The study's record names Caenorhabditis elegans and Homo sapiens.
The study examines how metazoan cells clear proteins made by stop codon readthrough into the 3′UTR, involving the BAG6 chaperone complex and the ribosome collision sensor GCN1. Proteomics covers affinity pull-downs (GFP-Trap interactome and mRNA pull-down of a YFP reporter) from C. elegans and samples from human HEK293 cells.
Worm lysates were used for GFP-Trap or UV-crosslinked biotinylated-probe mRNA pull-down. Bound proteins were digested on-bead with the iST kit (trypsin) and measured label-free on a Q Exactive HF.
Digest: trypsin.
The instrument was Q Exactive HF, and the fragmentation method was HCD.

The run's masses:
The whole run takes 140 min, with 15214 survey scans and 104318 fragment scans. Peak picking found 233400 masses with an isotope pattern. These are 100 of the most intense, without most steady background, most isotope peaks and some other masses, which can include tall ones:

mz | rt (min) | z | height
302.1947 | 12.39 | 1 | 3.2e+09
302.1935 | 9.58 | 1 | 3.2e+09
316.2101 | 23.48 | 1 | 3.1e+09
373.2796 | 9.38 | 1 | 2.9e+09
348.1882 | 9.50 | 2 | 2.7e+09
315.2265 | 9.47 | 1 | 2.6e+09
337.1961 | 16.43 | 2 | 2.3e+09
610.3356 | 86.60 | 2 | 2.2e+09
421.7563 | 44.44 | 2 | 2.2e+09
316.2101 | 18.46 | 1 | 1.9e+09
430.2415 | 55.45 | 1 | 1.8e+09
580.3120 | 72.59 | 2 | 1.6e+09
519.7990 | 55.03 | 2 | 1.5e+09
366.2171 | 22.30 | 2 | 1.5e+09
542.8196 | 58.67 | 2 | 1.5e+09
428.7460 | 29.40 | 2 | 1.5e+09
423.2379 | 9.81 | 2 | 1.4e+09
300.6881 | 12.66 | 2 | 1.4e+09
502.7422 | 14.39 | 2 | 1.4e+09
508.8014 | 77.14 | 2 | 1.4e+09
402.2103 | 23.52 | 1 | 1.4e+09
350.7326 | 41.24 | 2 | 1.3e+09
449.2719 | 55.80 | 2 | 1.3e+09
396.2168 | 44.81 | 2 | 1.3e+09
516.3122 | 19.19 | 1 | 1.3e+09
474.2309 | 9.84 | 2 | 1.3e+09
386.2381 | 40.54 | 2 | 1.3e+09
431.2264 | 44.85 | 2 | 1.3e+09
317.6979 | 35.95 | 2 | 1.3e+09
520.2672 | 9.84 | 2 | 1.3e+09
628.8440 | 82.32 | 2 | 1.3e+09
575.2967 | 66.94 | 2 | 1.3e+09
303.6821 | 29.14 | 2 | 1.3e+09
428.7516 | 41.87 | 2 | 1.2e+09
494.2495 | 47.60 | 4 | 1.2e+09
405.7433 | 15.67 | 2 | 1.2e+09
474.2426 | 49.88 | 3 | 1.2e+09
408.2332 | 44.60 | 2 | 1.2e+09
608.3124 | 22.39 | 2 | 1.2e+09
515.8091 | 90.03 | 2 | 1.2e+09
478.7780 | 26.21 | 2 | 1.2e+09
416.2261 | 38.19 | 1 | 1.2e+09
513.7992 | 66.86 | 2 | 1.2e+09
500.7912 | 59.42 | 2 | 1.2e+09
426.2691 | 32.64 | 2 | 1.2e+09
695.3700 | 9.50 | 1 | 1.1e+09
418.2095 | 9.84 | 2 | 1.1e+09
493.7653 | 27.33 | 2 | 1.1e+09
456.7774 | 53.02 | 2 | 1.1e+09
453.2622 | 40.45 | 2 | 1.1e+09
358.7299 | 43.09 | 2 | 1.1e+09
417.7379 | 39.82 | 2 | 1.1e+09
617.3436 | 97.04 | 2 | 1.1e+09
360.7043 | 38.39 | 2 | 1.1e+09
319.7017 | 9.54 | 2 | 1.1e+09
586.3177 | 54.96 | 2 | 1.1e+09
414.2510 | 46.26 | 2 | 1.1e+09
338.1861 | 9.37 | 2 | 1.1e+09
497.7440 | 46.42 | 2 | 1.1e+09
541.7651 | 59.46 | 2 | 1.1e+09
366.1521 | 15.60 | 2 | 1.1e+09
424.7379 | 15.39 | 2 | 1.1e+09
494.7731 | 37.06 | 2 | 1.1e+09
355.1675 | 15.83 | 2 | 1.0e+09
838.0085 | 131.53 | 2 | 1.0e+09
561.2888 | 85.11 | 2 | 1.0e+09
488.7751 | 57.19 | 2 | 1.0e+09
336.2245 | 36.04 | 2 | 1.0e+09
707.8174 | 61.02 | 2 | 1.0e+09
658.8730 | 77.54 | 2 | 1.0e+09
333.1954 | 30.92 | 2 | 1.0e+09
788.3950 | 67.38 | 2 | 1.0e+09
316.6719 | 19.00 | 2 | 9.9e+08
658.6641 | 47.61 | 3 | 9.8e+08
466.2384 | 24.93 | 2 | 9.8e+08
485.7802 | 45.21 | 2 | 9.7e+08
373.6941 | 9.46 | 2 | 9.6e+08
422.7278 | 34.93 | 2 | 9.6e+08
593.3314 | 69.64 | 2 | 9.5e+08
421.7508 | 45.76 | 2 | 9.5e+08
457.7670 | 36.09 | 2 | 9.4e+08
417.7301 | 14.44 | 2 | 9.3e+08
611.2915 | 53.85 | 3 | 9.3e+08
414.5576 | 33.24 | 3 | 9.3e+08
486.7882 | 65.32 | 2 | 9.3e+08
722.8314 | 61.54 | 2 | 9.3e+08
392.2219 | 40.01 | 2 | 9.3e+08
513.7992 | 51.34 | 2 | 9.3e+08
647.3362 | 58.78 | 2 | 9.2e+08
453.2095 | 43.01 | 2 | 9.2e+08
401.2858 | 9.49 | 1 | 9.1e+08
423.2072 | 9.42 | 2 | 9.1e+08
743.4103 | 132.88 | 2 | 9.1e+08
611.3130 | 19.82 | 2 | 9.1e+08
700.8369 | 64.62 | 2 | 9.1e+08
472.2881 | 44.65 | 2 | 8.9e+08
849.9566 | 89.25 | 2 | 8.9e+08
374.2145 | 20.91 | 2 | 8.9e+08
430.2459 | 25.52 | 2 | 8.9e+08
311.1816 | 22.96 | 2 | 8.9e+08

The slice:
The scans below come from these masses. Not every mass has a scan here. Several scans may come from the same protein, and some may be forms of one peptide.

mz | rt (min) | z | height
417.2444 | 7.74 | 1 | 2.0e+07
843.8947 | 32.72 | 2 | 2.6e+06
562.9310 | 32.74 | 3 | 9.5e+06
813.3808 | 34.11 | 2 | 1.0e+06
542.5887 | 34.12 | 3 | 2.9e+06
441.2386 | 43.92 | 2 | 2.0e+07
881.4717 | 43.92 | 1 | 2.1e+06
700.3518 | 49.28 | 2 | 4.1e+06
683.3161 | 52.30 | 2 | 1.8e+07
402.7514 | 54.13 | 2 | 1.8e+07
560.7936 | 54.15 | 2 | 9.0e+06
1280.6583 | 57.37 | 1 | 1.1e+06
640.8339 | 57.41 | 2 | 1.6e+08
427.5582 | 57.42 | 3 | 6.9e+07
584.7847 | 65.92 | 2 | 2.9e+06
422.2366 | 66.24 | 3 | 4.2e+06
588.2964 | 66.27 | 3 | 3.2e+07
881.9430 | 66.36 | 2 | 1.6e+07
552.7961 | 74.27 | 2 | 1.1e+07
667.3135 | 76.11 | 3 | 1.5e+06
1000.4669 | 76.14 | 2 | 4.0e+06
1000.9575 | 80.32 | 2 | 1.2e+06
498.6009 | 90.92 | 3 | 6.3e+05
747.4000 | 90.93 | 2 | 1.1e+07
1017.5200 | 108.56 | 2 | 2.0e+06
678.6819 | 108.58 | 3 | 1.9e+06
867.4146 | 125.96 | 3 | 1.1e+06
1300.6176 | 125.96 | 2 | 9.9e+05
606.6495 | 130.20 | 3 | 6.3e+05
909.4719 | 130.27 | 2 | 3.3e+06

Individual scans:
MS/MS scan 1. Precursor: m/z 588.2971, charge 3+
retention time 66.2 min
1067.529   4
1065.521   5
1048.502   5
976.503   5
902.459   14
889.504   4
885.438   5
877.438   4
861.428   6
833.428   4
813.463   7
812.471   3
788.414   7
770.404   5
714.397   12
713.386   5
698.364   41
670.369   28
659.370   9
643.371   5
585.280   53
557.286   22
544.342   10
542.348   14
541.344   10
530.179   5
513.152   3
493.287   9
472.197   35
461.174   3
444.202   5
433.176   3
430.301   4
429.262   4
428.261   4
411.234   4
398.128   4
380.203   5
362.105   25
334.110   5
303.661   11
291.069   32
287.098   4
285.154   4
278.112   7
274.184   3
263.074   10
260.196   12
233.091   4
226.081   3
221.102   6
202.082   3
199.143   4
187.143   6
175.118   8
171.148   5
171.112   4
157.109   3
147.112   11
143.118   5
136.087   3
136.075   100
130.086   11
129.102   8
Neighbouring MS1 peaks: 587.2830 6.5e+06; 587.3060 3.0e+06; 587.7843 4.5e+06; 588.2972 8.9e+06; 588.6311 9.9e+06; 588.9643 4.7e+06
Identified fragments: none
Candidate sequences: not identified

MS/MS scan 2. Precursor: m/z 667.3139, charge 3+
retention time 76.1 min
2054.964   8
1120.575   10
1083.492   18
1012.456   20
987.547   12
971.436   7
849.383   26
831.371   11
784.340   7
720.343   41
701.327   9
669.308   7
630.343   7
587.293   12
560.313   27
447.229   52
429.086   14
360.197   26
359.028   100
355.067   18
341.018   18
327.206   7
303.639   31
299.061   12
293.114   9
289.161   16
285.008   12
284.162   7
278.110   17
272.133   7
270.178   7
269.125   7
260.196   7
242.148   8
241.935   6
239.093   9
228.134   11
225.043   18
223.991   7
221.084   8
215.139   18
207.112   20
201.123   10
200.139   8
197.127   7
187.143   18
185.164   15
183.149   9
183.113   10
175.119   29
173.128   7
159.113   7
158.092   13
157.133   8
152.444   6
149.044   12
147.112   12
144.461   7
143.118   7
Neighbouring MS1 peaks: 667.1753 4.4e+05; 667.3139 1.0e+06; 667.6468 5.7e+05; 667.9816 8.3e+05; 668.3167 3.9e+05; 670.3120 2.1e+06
Identified fragments: 175.119 = y1 +R, 289.161 = y3 +GG, 360.197 = y4 +A, 447.229 = y5 +S, 560.313 = y6 +L, 720.343 = y7 +C[Carbamidomethyl], 849.383 = y8 +E, 1012.456 = y9 +Y, 1083.492 = y10 +A, 158.092 = y1-NH3, 272.133 = y3-NH3, 831.371 = y8-H2O
Candidate sequences:
1) AAFNNNVSVAYEC[Carbamidomethyl]LSAGGR: confident, 99%

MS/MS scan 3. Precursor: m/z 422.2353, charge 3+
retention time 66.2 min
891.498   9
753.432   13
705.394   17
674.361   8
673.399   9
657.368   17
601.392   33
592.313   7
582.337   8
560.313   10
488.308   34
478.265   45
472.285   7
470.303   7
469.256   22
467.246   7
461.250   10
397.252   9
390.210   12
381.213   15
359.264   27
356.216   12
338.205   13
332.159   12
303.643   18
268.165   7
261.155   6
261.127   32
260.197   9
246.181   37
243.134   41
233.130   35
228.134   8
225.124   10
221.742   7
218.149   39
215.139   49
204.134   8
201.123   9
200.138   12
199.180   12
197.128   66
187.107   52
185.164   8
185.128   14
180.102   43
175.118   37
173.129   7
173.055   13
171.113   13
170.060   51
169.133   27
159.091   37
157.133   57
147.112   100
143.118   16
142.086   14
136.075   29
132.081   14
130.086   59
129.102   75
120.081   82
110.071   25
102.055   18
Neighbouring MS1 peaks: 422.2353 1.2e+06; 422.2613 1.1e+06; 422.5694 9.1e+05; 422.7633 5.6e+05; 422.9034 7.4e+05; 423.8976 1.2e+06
Identified fragments: 147.112 = y1 +K, 218.149 = y2 +A, 381.213 = y3 +Y, 478.265 = y4 +P, 592.313 = y5 +N, 705.394 = y6 +L, 891.498 = y7 +K[Carboxymethyl], 261.127 = b2 +IM[Oxidation], 560.313 = b4 +LK[Carboxymethyl], 673.399 = b5 +L, 129.102 = y1-H2O, 130.086 = y1-NH3, 200.138 = y2-H2O, 201.123 = y2-NH3, 197.128 = b2-CH4SO, 233.130 = a2, 332.159 = int PYA, 136.075 = Imm-Y
Candidate sequences:
1) IM[Oxidation]LK[Carboxymethyl]LNPYAK: leaning, 75%
2) none of these: doubtful, 25%

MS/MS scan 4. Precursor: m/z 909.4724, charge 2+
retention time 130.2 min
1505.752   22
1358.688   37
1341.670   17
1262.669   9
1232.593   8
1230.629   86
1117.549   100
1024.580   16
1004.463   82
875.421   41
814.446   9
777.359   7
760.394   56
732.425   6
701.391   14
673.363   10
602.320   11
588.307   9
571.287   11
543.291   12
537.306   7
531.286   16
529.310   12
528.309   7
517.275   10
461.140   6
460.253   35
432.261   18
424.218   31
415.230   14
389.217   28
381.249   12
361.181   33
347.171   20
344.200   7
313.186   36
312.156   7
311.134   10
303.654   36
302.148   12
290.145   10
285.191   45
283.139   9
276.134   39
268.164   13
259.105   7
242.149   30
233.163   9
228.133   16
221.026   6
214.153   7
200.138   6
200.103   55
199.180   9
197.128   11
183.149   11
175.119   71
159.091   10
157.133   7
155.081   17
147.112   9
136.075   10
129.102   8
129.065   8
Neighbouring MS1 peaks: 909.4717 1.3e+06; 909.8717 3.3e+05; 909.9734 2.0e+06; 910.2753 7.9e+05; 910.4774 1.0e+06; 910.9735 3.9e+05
Identified fragments: 175.119 = y1 +R, 290.145 = y2 +D, 361.181 = y3 +A, 531.286 = y5 +AV, 602.320 = y6 +A, 673.363 = y7 +A, 760.394 = y8 +S, 875.421 = y9 +D, 1004.463 = y10 +E, 1117.549 = y11 +L, 1230.629 = y12 +L, 1505.752 = y14 +FQ, 129.065 = b2 +AG, 200.103 = b3 +A, 313.186 = b4 +L, 460.253 = b5 +F, 588.307 = b6 +Q, 701.391 = b7 +L, 1358.688 = b14, 571.287 = b6-NH3, 1341.670 = b14-NH3, 285.191 = a4, 432.261 = a5, 214.153 = int QL-CO, 242.149 = int QL, 276.134 = int FQ, 389.217 = int LFQ
Candidate sequences:
1) AGALFQLLEDSAAAVADR: confident, 99%

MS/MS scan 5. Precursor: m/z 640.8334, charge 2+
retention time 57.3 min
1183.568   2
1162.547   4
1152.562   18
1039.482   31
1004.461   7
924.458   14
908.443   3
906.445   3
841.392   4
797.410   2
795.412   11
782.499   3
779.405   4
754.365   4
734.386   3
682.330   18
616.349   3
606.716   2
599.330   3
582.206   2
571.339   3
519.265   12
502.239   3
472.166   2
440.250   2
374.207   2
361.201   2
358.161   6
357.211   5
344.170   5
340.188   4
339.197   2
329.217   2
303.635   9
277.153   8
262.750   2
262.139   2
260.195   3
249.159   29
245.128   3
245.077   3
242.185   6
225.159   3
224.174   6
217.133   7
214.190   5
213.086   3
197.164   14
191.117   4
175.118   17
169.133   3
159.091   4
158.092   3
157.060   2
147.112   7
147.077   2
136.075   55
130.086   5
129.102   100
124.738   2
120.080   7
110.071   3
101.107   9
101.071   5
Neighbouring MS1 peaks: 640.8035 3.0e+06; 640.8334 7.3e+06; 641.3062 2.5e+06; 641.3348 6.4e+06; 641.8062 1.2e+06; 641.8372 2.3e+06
Identified fragments: 175.118 = y1 +R, 361.201 = y2 +W, 519.265 = y4 +GT, 682.330 = y5 +Y, 795.412 = y6 +L, 924.458 = y7 +E, 1039.482 = y8 +D, 1152.562 = y9 +L, 242.185 = b2 +KL, 357.211 = b3 +D, 599.330 = b5 +EL, 158.092 = y1-NH3, 344.170 = y2-NH3, 502.239 = y4-NH3, 906.445 = y7-H2O, 224.174 = b2-H2O, 225.159 = b2-NH3, 339.197 = b3-H2O, 340.188 = b3-NH3, 101.107 = a1, 214.190 = a2, 329.217 = a3, 571.339 = a5, 245.077 = int DE, 249.159 = int LY-CO, 277.153 = int LY, 358.161 = int LDE, 136.075 = Imm-Y, 159.091 = Imm-W
Candidate sequences:
1) KLDELYGTWR: confident, 99%

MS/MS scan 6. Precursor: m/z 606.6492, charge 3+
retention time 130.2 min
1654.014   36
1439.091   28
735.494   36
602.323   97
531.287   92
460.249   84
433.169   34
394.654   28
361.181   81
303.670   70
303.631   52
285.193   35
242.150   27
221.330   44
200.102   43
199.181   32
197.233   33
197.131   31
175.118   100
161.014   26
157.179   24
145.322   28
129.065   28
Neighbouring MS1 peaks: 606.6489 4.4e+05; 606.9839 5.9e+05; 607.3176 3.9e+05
The same neutral mass as scan 4, at another charge and at about the same time. Recurring here: that scan's b2, b3, b5, y1, y3, y5 and y6.
Identified fragments: 175.118 = y1 +R, 361.181 = y3 +AD, 531.287 = y5 +AV, 602.323 = y6 +A, 129.065 = b2 +AG, 200.102 = b3 +A, 460.249 = b5 +LF, 242.150 = int QL
Candidate sequences:
1) AGALFQLLEDSAAAVADR: fairly confident, 90%

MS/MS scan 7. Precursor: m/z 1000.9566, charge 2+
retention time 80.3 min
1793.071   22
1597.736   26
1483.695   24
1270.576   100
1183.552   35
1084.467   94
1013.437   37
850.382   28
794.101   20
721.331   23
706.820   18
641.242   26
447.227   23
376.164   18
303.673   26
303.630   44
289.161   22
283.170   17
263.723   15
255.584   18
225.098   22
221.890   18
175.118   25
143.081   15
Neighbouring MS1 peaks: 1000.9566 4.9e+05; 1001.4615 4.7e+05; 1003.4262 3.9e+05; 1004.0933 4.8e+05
Identified fragments: none
Candidate sequences: no reliable match

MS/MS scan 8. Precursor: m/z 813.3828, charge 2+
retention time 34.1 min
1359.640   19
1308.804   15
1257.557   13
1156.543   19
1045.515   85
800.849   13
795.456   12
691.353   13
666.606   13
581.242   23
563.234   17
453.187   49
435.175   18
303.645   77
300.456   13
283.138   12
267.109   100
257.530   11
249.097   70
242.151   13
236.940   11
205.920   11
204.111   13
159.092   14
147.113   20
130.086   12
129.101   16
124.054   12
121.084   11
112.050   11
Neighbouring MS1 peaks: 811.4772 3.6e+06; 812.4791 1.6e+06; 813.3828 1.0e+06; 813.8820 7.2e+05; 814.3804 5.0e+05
Identified fragments: 147.113 = y1 +K, 691.353 = y6, 1045.515 = y9 +PQE, 1359.640 = y11 +WQ, 267.109 = b2 +EH, 453.187 = b3 +W, 581.242 = b4 +Q, 129.101 = y1-H2O, 130.086 = y1-NH3, 1156.543 = y10-NH3, 249.097 = b2-H2O, 435.175 = b3-H2O, 563.234 = b4-H2O, 159.092 = Imm-W
Candidate sequences:
1) EHWQPQETNESLK: fairly confident, 90%

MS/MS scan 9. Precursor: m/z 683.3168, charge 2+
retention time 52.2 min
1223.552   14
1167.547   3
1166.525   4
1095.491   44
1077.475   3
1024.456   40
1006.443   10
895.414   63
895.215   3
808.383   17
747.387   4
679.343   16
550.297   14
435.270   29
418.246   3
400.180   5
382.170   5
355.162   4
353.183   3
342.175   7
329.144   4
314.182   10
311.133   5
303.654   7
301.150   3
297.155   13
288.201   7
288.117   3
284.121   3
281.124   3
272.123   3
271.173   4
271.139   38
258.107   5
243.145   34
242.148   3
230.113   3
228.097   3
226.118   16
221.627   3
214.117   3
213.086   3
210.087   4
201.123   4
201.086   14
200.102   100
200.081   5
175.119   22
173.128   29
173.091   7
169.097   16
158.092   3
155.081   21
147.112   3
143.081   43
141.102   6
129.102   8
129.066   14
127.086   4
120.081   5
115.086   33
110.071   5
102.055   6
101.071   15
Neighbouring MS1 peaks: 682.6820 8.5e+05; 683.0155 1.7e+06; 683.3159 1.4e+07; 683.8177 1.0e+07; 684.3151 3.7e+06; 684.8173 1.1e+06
Identified fragments: 175.119 = y1 +R, 288.201 = y2 +L, 435.270 = y3 +F, 550.297 = y4 +D, 679.343 = y5 +E, 808.383 = y6 +E, 895.414 = y7 +S, 1024.456 = y8 +E, 1095.491 = y9 +A, 1166.525 = y10 +A, 1223.552 = y11 +G, 143.081 = b2 +AA, 200.102 = b3 +G, 271.139 = b4 +A, 342.175 = b5 +A, 158.092 = y1-NH3, 271.173 = y2-NH3, 418.246 = y3-NH3, 1006.443 = y8-H2O, 1077.475 = y9-H2O, 115.086 = a2, 243.145 = a4, 314.182 = a5, 101.071 = int AG-CO, 129.066 = int AG, 173.091 = int AE-CO, 201.086 = int AE, 272.123 = int AAE, 288.117 = int AES, 329.144 = int GAAE, 102.055 = Imm-E, 120.081 = Imm-F
Candidate sequences:
1) AAGAAESEEDFLR: confident, 99%

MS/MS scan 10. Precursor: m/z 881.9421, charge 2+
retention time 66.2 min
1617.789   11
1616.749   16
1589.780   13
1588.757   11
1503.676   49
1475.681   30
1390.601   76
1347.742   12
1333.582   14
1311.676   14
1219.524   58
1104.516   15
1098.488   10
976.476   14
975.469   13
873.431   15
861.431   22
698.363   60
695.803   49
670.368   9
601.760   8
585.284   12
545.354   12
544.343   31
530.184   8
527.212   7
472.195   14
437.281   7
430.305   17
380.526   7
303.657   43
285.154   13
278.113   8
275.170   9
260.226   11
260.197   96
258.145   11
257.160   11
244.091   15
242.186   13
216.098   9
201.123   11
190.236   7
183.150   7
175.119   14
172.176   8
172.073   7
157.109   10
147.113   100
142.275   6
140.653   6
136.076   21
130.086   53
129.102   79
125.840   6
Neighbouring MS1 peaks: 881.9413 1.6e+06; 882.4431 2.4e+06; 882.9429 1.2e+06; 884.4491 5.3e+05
Identified fragments: none
Candidate sequences: not identified

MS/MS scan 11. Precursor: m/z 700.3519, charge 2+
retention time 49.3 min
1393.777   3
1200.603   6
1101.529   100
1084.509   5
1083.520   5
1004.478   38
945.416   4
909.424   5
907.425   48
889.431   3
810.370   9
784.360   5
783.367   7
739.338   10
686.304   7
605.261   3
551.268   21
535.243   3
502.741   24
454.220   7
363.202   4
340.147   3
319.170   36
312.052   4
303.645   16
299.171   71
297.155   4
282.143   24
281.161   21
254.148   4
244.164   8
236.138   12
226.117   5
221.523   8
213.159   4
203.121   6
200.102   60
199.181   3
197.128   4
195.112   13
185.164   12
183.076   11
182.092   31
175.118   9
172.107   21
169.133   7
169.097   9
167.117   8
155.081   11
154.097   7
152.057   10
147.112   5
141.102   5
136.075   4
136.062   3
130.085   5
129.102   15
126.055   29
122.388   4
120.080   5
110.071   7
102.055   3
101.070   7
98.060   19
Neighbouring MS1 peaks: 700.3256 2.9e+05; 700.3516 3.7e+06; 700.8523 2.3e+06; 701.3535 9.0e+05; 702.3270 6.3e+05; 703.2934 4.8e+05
Identified fragments: 175.118 = y1 +R, 319.170 = y3 +SG, 535.243 = y5 +TD, 739.338 = y7 +GF, 810.370 = y8 +A, 907.425 = y9 +P, 454.220 = y9²⁺, 1004.478 = y10 +P, 502.741 = y10²⁺, 1101.529 = y11 +P, 551.268 = y11²⁺, 1200.603 = y12 +V, 200.102 = b2 +QA, 299.171 = b3 +V, 1083.520 = y11-H2O, 1084.509 = y11-NH3, 182.092 = b2-H2O, 183.076 = b2-NH3, 281.161 = b3-H2O, 282.143 = b3-NH3, 101.070 = a1, 172.107 = a2, 141.102 = int PA-CO, 167.117 = int PP-CO, 169.097 = int PA, 169.133 = int VP-CO, 195.112 = int PP, 197.128 = int VP, 226.117 = int PAG, 363.202 = int PPPA, 120.080 = Imm-F
Candidate sequences:
1) QAVPPPAGFTDSGR: confident, 99%

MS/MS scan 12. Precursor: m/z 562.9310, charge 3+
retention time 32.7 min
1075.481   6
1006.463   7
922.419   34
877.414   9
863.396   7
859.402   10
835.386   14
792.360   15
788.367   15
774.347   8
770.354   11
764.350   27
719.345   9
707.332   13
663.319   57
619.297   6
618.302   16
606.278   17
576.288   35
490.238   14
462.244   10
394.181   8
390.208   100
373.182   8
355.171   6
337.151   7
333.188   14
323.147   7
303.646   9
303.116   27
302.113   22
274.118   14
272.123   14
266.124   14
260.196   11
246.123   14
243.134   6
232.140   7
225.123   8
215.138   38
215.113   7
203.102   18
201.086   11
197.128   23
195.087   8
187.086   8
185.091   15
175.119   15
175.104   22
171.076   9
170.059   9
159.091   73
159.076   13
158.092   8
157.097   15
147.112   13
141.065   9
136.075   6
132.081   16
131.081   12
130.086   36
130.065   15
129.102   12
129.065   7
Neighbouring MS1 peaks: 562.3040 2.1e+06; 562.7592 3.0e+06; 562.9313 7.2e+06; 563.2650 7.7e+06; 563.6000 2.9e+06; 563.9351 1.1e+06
Identified fragments: 175.119 = y1 +R, 232.140 = y2 +G, 333.188 = y3 +T, 390.208 = y4 +G, 576.288 = y5 +W, 663.319 = y6 +S, 792.360 = y7 +E, 863.396 = y8 +A, 243.134 = b2 +EL, 158.092 = y1-NH3, 215.113 = y2-NH3, 373.182 = y4-NH3, 774.347 = y7-H2O, 225.123 = b2-H2O, 490.238 = b5-H2O, 618.302 = b6-H2O, 719.345 = b7-H2O, 877.414 = b9-H2O, 1006.463 = b10-H2O, 215.138 = a2, 129.065 = int AG, 131.081 = int SA-CO, 141.065 = int SA-H2O, 159.076 = int SA, 195.087 = int GH, 201.086 = int AE, 246.123 = int SW-CO, 266.124 = int HQ, 274.118 = int SW, 323.147 = int GHQ, 394.181 = int AGHQ, 159.091 = Imm-W
Candidate sequences:
1) ELAGHQTSAESWGTGR: confident, 99%

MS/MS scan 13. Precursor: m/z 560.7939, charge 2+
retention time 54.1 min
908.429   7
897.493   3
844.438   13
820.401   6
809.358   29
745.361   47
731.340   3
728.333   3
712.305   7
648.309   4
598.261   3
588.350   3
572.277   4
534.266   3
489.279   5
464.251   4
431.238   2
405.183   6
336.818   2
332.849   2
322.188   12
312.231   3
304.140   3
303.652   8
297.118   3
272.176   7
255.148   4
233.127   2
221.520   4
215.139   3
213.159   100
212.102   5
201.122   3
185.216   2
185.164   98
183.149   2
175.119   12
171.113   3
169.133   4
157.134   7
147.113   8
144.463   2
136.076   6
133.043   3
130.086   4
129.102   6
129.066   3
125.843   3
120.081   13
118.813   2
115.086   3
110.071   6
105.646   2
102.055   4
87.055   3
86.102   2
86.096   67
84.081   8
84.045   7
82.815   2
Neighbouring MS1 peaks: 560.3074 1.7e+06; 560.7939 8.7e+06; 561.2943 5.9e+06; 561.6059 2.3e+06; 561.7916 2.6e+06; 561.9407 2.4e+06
Identified fragments: 175.119 = y1 +R, 322.188 = y2 +F, 598.261 = y4 +M[Oxidation]E, 712.305 = y5 +N, 809.358 = y6 +P, 405.183 = y6²⁺, 908.429 = y7 +V, 213.159 = b2 +VI, 312.231 = b3 +V, 534.266 = y4-CH4SO, 648.309 = y5-CH4SO, 745.361 = y6-CH4SO, 185.164 = a2, 212.102 = int PN, 84.045 = Imm-E-H2O, 86.096 = Imm-L/I, 87.055 = Imm-N, 102.055 = Imm-E, 120.081 = Imm-F
Candidate sequences:
1) VIVPNM[Oxidation]EFR: confident, 99%

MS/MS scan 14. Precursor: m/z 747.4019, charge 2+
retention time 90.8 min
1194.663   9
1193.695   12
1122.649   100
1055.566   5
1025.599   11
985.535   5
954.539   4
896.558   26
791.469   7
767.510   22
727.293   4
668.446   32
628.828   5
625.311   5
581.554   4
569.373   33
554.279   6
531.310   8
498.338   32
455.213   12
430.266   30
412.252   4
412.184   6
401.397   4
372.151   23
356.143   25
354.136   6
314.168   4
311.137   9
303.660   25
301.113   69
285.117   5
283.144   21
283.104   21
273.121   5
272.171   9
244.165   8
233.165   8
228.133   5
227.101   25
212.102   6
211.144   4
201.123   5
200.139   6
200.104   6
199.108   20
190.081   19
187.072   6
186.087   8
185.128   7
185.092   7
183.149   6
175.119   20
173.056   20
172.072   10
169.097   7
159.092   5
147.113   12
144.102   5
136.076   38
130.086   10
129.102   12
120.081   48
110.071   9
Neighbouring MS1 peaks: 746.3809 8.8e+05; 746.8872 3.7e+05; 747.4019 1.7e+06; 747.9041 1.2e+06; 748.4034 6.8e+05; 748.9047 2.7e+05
Identified fragments: 175.119 = y1 +R, 498.338 = y4 +PLL, 569.373 = y5 +A, 668.446 = y6 +V, 767.510 = y7 +V, 896.558 = y8 +E, 1025.599 = y9 +E, 1122.649 = y10 +P, 1193.695 = y11 +A, 173.056 = b2 +DG, 301.113 = b3 +Q, 372.151 = b4 +A, 727.293 = b7 +PEE, 283.104 = b3-H2O, 354.136 = b4-H2O, 273.121 = a3, 169.097 = int AP, 183.149 = int PL-CO, 186.087 = int GQ, 199.108 = int PE-CO, 200.104 = int QA, 211.144 = int PL, 227.101 = int PE, 356.143 = int PEE, 455.213 = int PEEV, 554.279 = int PEEVV
Candidate sequences:
1) DGQAPEEVVAPLLR: confident, 99%

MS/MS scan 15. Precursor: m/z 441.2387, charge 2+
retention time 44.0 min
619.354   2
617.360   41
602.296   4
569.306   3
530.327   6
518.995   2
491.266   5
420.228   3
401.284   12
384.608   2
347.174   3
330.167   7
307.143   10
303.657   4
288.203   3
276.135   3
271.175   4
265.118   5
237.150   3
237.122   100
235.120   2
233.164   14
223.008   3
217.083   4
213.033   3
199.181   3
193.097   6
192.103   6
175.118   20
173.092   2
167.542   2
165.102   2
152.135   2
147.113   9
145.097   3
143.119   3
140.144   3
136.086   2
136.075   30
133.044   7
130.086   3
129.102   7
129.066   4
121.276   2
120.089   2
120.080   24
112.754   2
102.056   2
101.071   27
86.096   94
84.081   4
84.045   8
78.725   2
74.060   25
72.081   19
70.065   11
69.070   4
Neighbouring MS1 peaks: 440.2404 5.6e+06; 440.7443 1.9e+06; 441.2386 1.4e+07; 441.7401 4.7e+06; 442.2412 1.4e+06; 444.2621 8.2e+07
Identified fragments: 175.118 = y1 +R, 288.203 = y2 +L, 401.284 = y3 +L, 530.327 = y4 +E, 617.360 = y5 +S, 265.118 = b2 +TY, 271.175 = y2-NH3, 74.060 = a1, 237.122 = a2, 217.083 = int SE, 330.167 = int SEL, 84.045 = Imm-E-H2O, 86.096 = Imm-L/I, 102.056 = Imm-E, 136.075 = Imm-Y
Candidate sequences:
1) TYSELLR: confident, 99%

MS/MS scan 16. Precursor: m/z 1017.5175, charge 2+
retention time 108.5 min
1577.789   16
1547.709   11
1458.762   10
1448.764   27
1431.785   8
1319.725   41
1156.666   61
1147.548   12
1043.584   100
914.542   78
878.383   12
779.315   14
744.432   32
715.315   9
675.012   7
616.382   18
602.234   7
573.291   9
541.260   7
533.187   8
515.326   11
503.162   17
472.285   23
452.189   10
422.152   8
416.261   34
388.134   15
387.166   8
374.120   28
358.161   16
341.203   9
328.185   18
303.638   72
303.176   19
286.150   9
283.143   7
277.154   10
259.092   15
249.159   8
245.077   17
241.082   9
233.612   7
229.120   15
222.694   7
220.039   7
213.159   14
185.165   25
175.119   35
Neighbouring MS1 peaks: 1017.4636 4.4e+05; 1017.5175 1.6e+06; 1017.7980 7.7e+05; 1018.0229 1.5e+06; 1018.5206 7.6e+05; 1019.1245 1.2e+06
Identified fragments: 175.119 = y1 +R, 303.176 = y2 +Q, 416.261 = y3 +I, 515.326 = y4 +V, 616.382 = y5 +T, 744.432 = y6 +Q, 914.542 = y8 +GL, 1043.584 = y9 +E, 1156.666 = y10 +I, 1319.725 = y11 +Y, 1448.764 = y12 +E, 1577.789 = y13 +E, 213.159 = b2 +VL, 328.185 = b3 +D, 715.315 = b6 +EEE, 878.383 = b7 +Y, 286.150 = y2-NH3, 185.165 = a2, 229.120 = int LD, 241.082 = int EE-H2O, 245.077 = int DE, 249.159 = int YI-CO, 259.092 = int EE, 277.154 = int YI, 358.161 = int LDE, 374.120 = int DEE, 388.134 = int EEE, 422.152 = int EEY, 503.162 = int DEEE
Candidate sequences:
1) VLDEEEYIEGLQTVIQR: confident, 99%

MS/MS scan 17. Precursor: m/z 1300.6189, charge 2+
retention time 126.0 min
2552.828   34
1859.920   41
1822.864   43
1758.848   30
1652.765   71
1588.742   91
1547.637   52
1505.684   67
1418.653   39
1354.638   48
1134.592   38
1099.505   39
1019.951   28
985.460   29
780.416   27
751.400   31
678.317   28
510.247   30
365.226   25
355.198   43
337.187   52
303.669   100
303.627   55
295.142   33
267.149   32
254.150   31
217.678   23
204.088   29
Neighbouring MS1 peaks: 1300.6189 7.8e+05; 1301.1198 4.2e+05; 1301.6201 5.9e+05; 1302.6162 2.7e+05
Identified fragments: 510.247 = y4, 751.400 = y6 +LQ, 985.460 = y8 +SM[Oxidation], 1099.505 = y9 +N, 1418.653 = y12 +GYV, 1505.684 = y13 +S, 1652.765 = y14 +F, 1822.864 = y16 +GI, 295.142 = b2 +FF, 1758.848 = y16-CH4SO, 267.149 = a2, 254.150 = int GPV, 355.198 = int GPVT
Candidate sequences:
1) FFEGPVTGIFSGYVNSM[Oxidation]LQEYAK: fairly confident, 90%

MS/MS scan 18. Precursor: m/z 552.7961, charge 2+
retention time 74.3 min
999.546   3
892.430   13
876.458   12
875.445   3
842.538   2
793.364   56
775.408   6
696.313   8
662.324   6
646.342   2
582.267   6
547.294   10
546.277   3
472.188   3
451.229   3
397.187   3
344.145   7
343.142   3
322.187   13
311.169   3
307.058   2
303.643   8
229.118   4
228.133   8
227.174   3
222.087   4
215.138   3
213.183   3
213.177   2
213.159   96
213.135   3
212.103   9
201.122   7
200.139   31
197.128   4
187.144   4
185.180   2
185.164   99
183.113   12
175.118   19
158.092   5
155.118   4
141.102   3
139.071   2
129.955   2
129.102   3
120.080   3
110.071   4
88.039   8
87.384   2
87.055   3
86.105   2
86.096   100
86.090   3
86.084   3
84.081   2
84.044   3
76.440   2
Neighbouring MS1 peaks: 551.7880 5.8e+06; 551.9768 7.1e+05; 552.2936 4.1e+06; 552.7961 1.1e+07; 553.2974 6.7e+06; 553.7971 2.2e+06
Compared with scan 13, this peptide measures about 16.00 Da lighter. The peaks in common include scan 13's b2, y1 and y2. Moved by the same mass, divided by the ion's charge: scan 13's y4 to 582.267, y5 to 696.313, y6 to 793.364, y6²⁺ to 397.187, y7 to 892.430.
Identified fragments: 175.118 = y1 +R, 322.187 = y2 +F, 451.229 = y3 +E, 582.267 = y4 +M, 696.313 = y5 +N, 793.364 = y6 +P, 397.187 = y6²⁺, 892.430 = y7 +V, 213.159 = b2 +VI, 158.092 = y1-NH3, 185.164 = a2, 197.128 = int VP, 212.103 = int PN, 311.169 = int VPN, 343.142 = int PNM, 472.188 = int PNME, 84.044 = Imm-E-H2O, 86.096 = Imm-L/I, 87.055 = Imm-N, 120.080 = Imm-F
Candidate sequences:
1) VIVPNMEFR: confident, 99%

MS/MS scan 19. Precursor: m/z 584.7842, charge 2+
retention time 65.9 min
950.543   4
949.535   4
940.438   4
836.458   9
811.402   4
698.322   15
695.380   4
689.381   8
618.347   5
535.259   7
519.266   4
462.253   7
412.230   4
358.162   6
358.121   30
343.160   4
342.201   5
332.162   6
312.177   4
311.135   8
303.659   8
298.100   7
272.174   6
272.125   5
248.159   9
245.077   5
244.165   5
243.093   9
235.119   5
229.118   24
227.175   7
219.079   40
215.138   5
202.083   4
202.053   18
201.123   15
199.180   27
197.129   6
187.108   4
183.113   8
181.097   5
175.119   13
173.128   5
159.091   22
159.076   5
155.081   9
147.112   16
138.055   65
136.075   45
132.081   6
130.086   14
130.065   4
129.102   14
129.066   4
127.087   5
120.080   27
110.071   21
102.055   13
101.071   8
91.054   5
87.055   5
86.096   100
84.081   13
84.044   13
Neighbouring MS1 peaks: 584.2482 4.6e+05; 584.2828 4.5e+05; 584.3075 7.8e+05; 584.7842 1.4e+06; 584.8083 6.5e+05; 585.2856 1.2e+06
Identified fragments: 175.119 = y1 +R, 535.259 = y4 +GTW[Oxidation], 698.322 = y5 +Y, 811.402 = y6 +L, 940.438 = y7 +E, 229.118 = b2 +LD, 358.162 = b3 +E, 201.123 = a2, 84.044 = Imm-E-H2O, 86.096 = Imm-L/I, 102.055 = Imm-E, 136.075 = Imm-Y, 159.091 = Imm-W
Candidate sequences:
1) LDELYGTW[Oxidation]R: leaning, 70%
2) none of these: doubtful, 30%

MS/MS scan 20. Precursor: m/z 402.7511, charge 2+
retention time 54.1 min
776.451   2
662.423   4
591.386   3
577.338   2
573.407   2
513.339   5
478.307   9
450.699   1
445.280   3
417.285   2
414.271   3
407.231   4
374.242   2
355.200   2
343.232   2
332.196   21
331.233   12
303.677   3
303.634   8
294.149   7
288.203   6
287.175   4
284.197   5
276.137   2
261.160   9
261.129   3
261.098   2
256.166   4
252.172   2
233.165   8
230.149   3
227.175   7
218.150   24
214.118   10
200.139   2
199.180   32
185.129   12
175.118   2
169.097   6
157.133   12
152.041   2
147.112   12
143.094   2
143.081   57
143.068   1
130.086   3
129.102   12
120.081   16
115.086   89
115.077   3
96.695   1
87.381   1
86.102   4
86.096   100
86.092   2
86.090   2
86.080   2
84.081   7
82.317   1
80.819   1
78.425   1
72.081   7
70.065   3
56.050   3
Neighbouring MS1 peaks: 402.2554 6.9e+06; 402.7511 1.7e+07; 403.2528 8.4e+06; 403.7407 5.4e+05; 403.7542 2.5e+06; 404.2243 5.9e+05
Identified fragments: 147.112 = y1 +K, 218.150 = y2 +A, 331.233 = y3 +I, 591.386 = y5 +LF, 662.423 = y6 +A, 143.081 = b2 +AA, 214.118 = b3 +A, 129.102 = y1-H2O, 130.086 = y1-NH3, 200.139 = y2-H2O, 115.086 = a2, 157.133 = int AL-CO, 185.129 = int AL, 233.165 = int LF-CO, 256.166 = int AAL, 261.160 = int LF, 332.196 = int ALF, 374.242 = int LFI, 445.280 = int ALFI, 84.081 = Imm-K-NH3, 86.096 = Imm-L/I, 120.081 = Imm-F
Candidate sequences:
1) AAALFIAK: confident, 99%

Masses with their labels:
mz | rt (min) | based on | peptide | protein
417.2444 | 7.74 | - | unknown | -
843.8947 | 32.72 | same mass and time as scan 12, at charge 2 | ELAGHQTSAESWGTGR | RPL4
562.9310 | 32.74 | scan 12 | ELAGHQTSAESWGTGR | RPL4
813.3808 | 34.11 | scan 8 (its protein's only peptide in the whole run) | EHWQPQETNESLK | RXYLT1 (rests on one peptide)
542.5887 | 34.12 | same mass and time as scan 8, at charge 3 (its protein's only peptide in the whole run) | EHWQPQETNESLK | RXYLT1 (rests on one peptide)
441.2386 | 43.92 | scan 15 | TYSELLR | TPGS1
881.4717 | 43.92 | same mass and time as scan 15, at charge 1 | TYSELLR | TPGS1
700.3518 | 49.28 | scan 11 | QAVPPPAGFTDSGR | TPGS1
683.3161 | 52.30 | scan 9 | AAGAAESEEDFLR | TPGS1
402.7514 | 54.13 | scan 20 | AAALFIAK | TPGS1
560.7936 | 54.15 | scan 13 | VIVPNM[Oxidation]EFR | CSE1L
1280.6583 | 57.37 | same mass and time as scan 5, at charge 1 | KLDELYGTWR | RPL4
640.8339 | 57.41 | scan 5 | KLDELYGTWR | RPL4
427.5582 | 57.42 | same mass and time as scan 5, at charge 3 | KLDELYGTWR | RPL4
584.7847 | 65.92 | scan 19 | LDELYGTW[Oxidation]R (uncertain) | RPL4, if the peptide is right
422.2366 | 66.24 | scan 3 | IM[Oxidation]LK[Carboxymethyl]LNPYAK (uncertain) | RPL4, if the peptide is right
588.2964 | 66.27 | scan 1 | unknown | -
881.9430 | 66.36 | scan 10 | unknown | -
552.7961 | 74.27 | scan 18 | VIVPNMEFR | CSE1L
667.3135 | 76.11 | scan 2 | AAFNNNVSVAYEC[Carbamidomethyl]LSAGGR | TPGS1
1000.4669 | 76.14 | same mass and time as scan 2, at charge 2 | AAFNNNVSVAYEC[Carbamidomethyl]LSAGGR | TPGS1
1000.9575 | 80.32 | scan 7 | unknown | -
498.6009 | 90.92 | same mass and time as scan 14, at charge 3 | DGQAPEEVVAPLLR | TPGS1
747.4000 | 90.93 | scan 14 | DGQAPEEVVAPLLR | TPGS1
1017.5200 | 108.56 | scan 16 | VLDEEEYIEGLQTVIQR | ESS2
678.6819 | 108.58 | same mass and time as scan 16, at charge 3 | VLDEEEYIEGLQTVIQR | ESS2
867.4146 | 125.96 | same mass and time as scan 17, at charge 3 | FFEGPVTGIFSGYVNSM[Oxidation]LQEYAK | CSE1L
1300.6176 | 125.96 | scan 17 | FFEGPVTGIFSGYVNSM[Oxidation]LQEYAK | CSE1L
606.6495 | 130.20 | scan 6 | AGALFQLLEDSAAAVADR | TPGS1
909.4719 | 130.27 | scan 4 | AGALFQLLEDSAAAVADR | TPGS1

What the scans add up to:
- Scans 2, 4, 6, 9, 11, 14, 15 and 20: 7 peptides of Tubulin polyglutamylase complex subunit 1 (TPGS1, Q6ZTW0, Homo sapiens). These scans cover residues 9-22, 28-40, 114-132, 142-148, 153-166, 198-215 and 278-285 of its 290 residues.
- Scans 5 and 12: 2 peptides of Large ribosomal subunit protein uL4 (RPL4, P36578, Homo sapiens). These scans cover residues 56-71 and 259-268 of its 427 residues. Scans 3 and 19 may belong here too.
- Scans 13, 17 and 18: 2 peptides of Exportin-2 (CSE1L, P55060, Homo sapiens). These scans cover residues 347-355 and 396-418 of its 971 residues.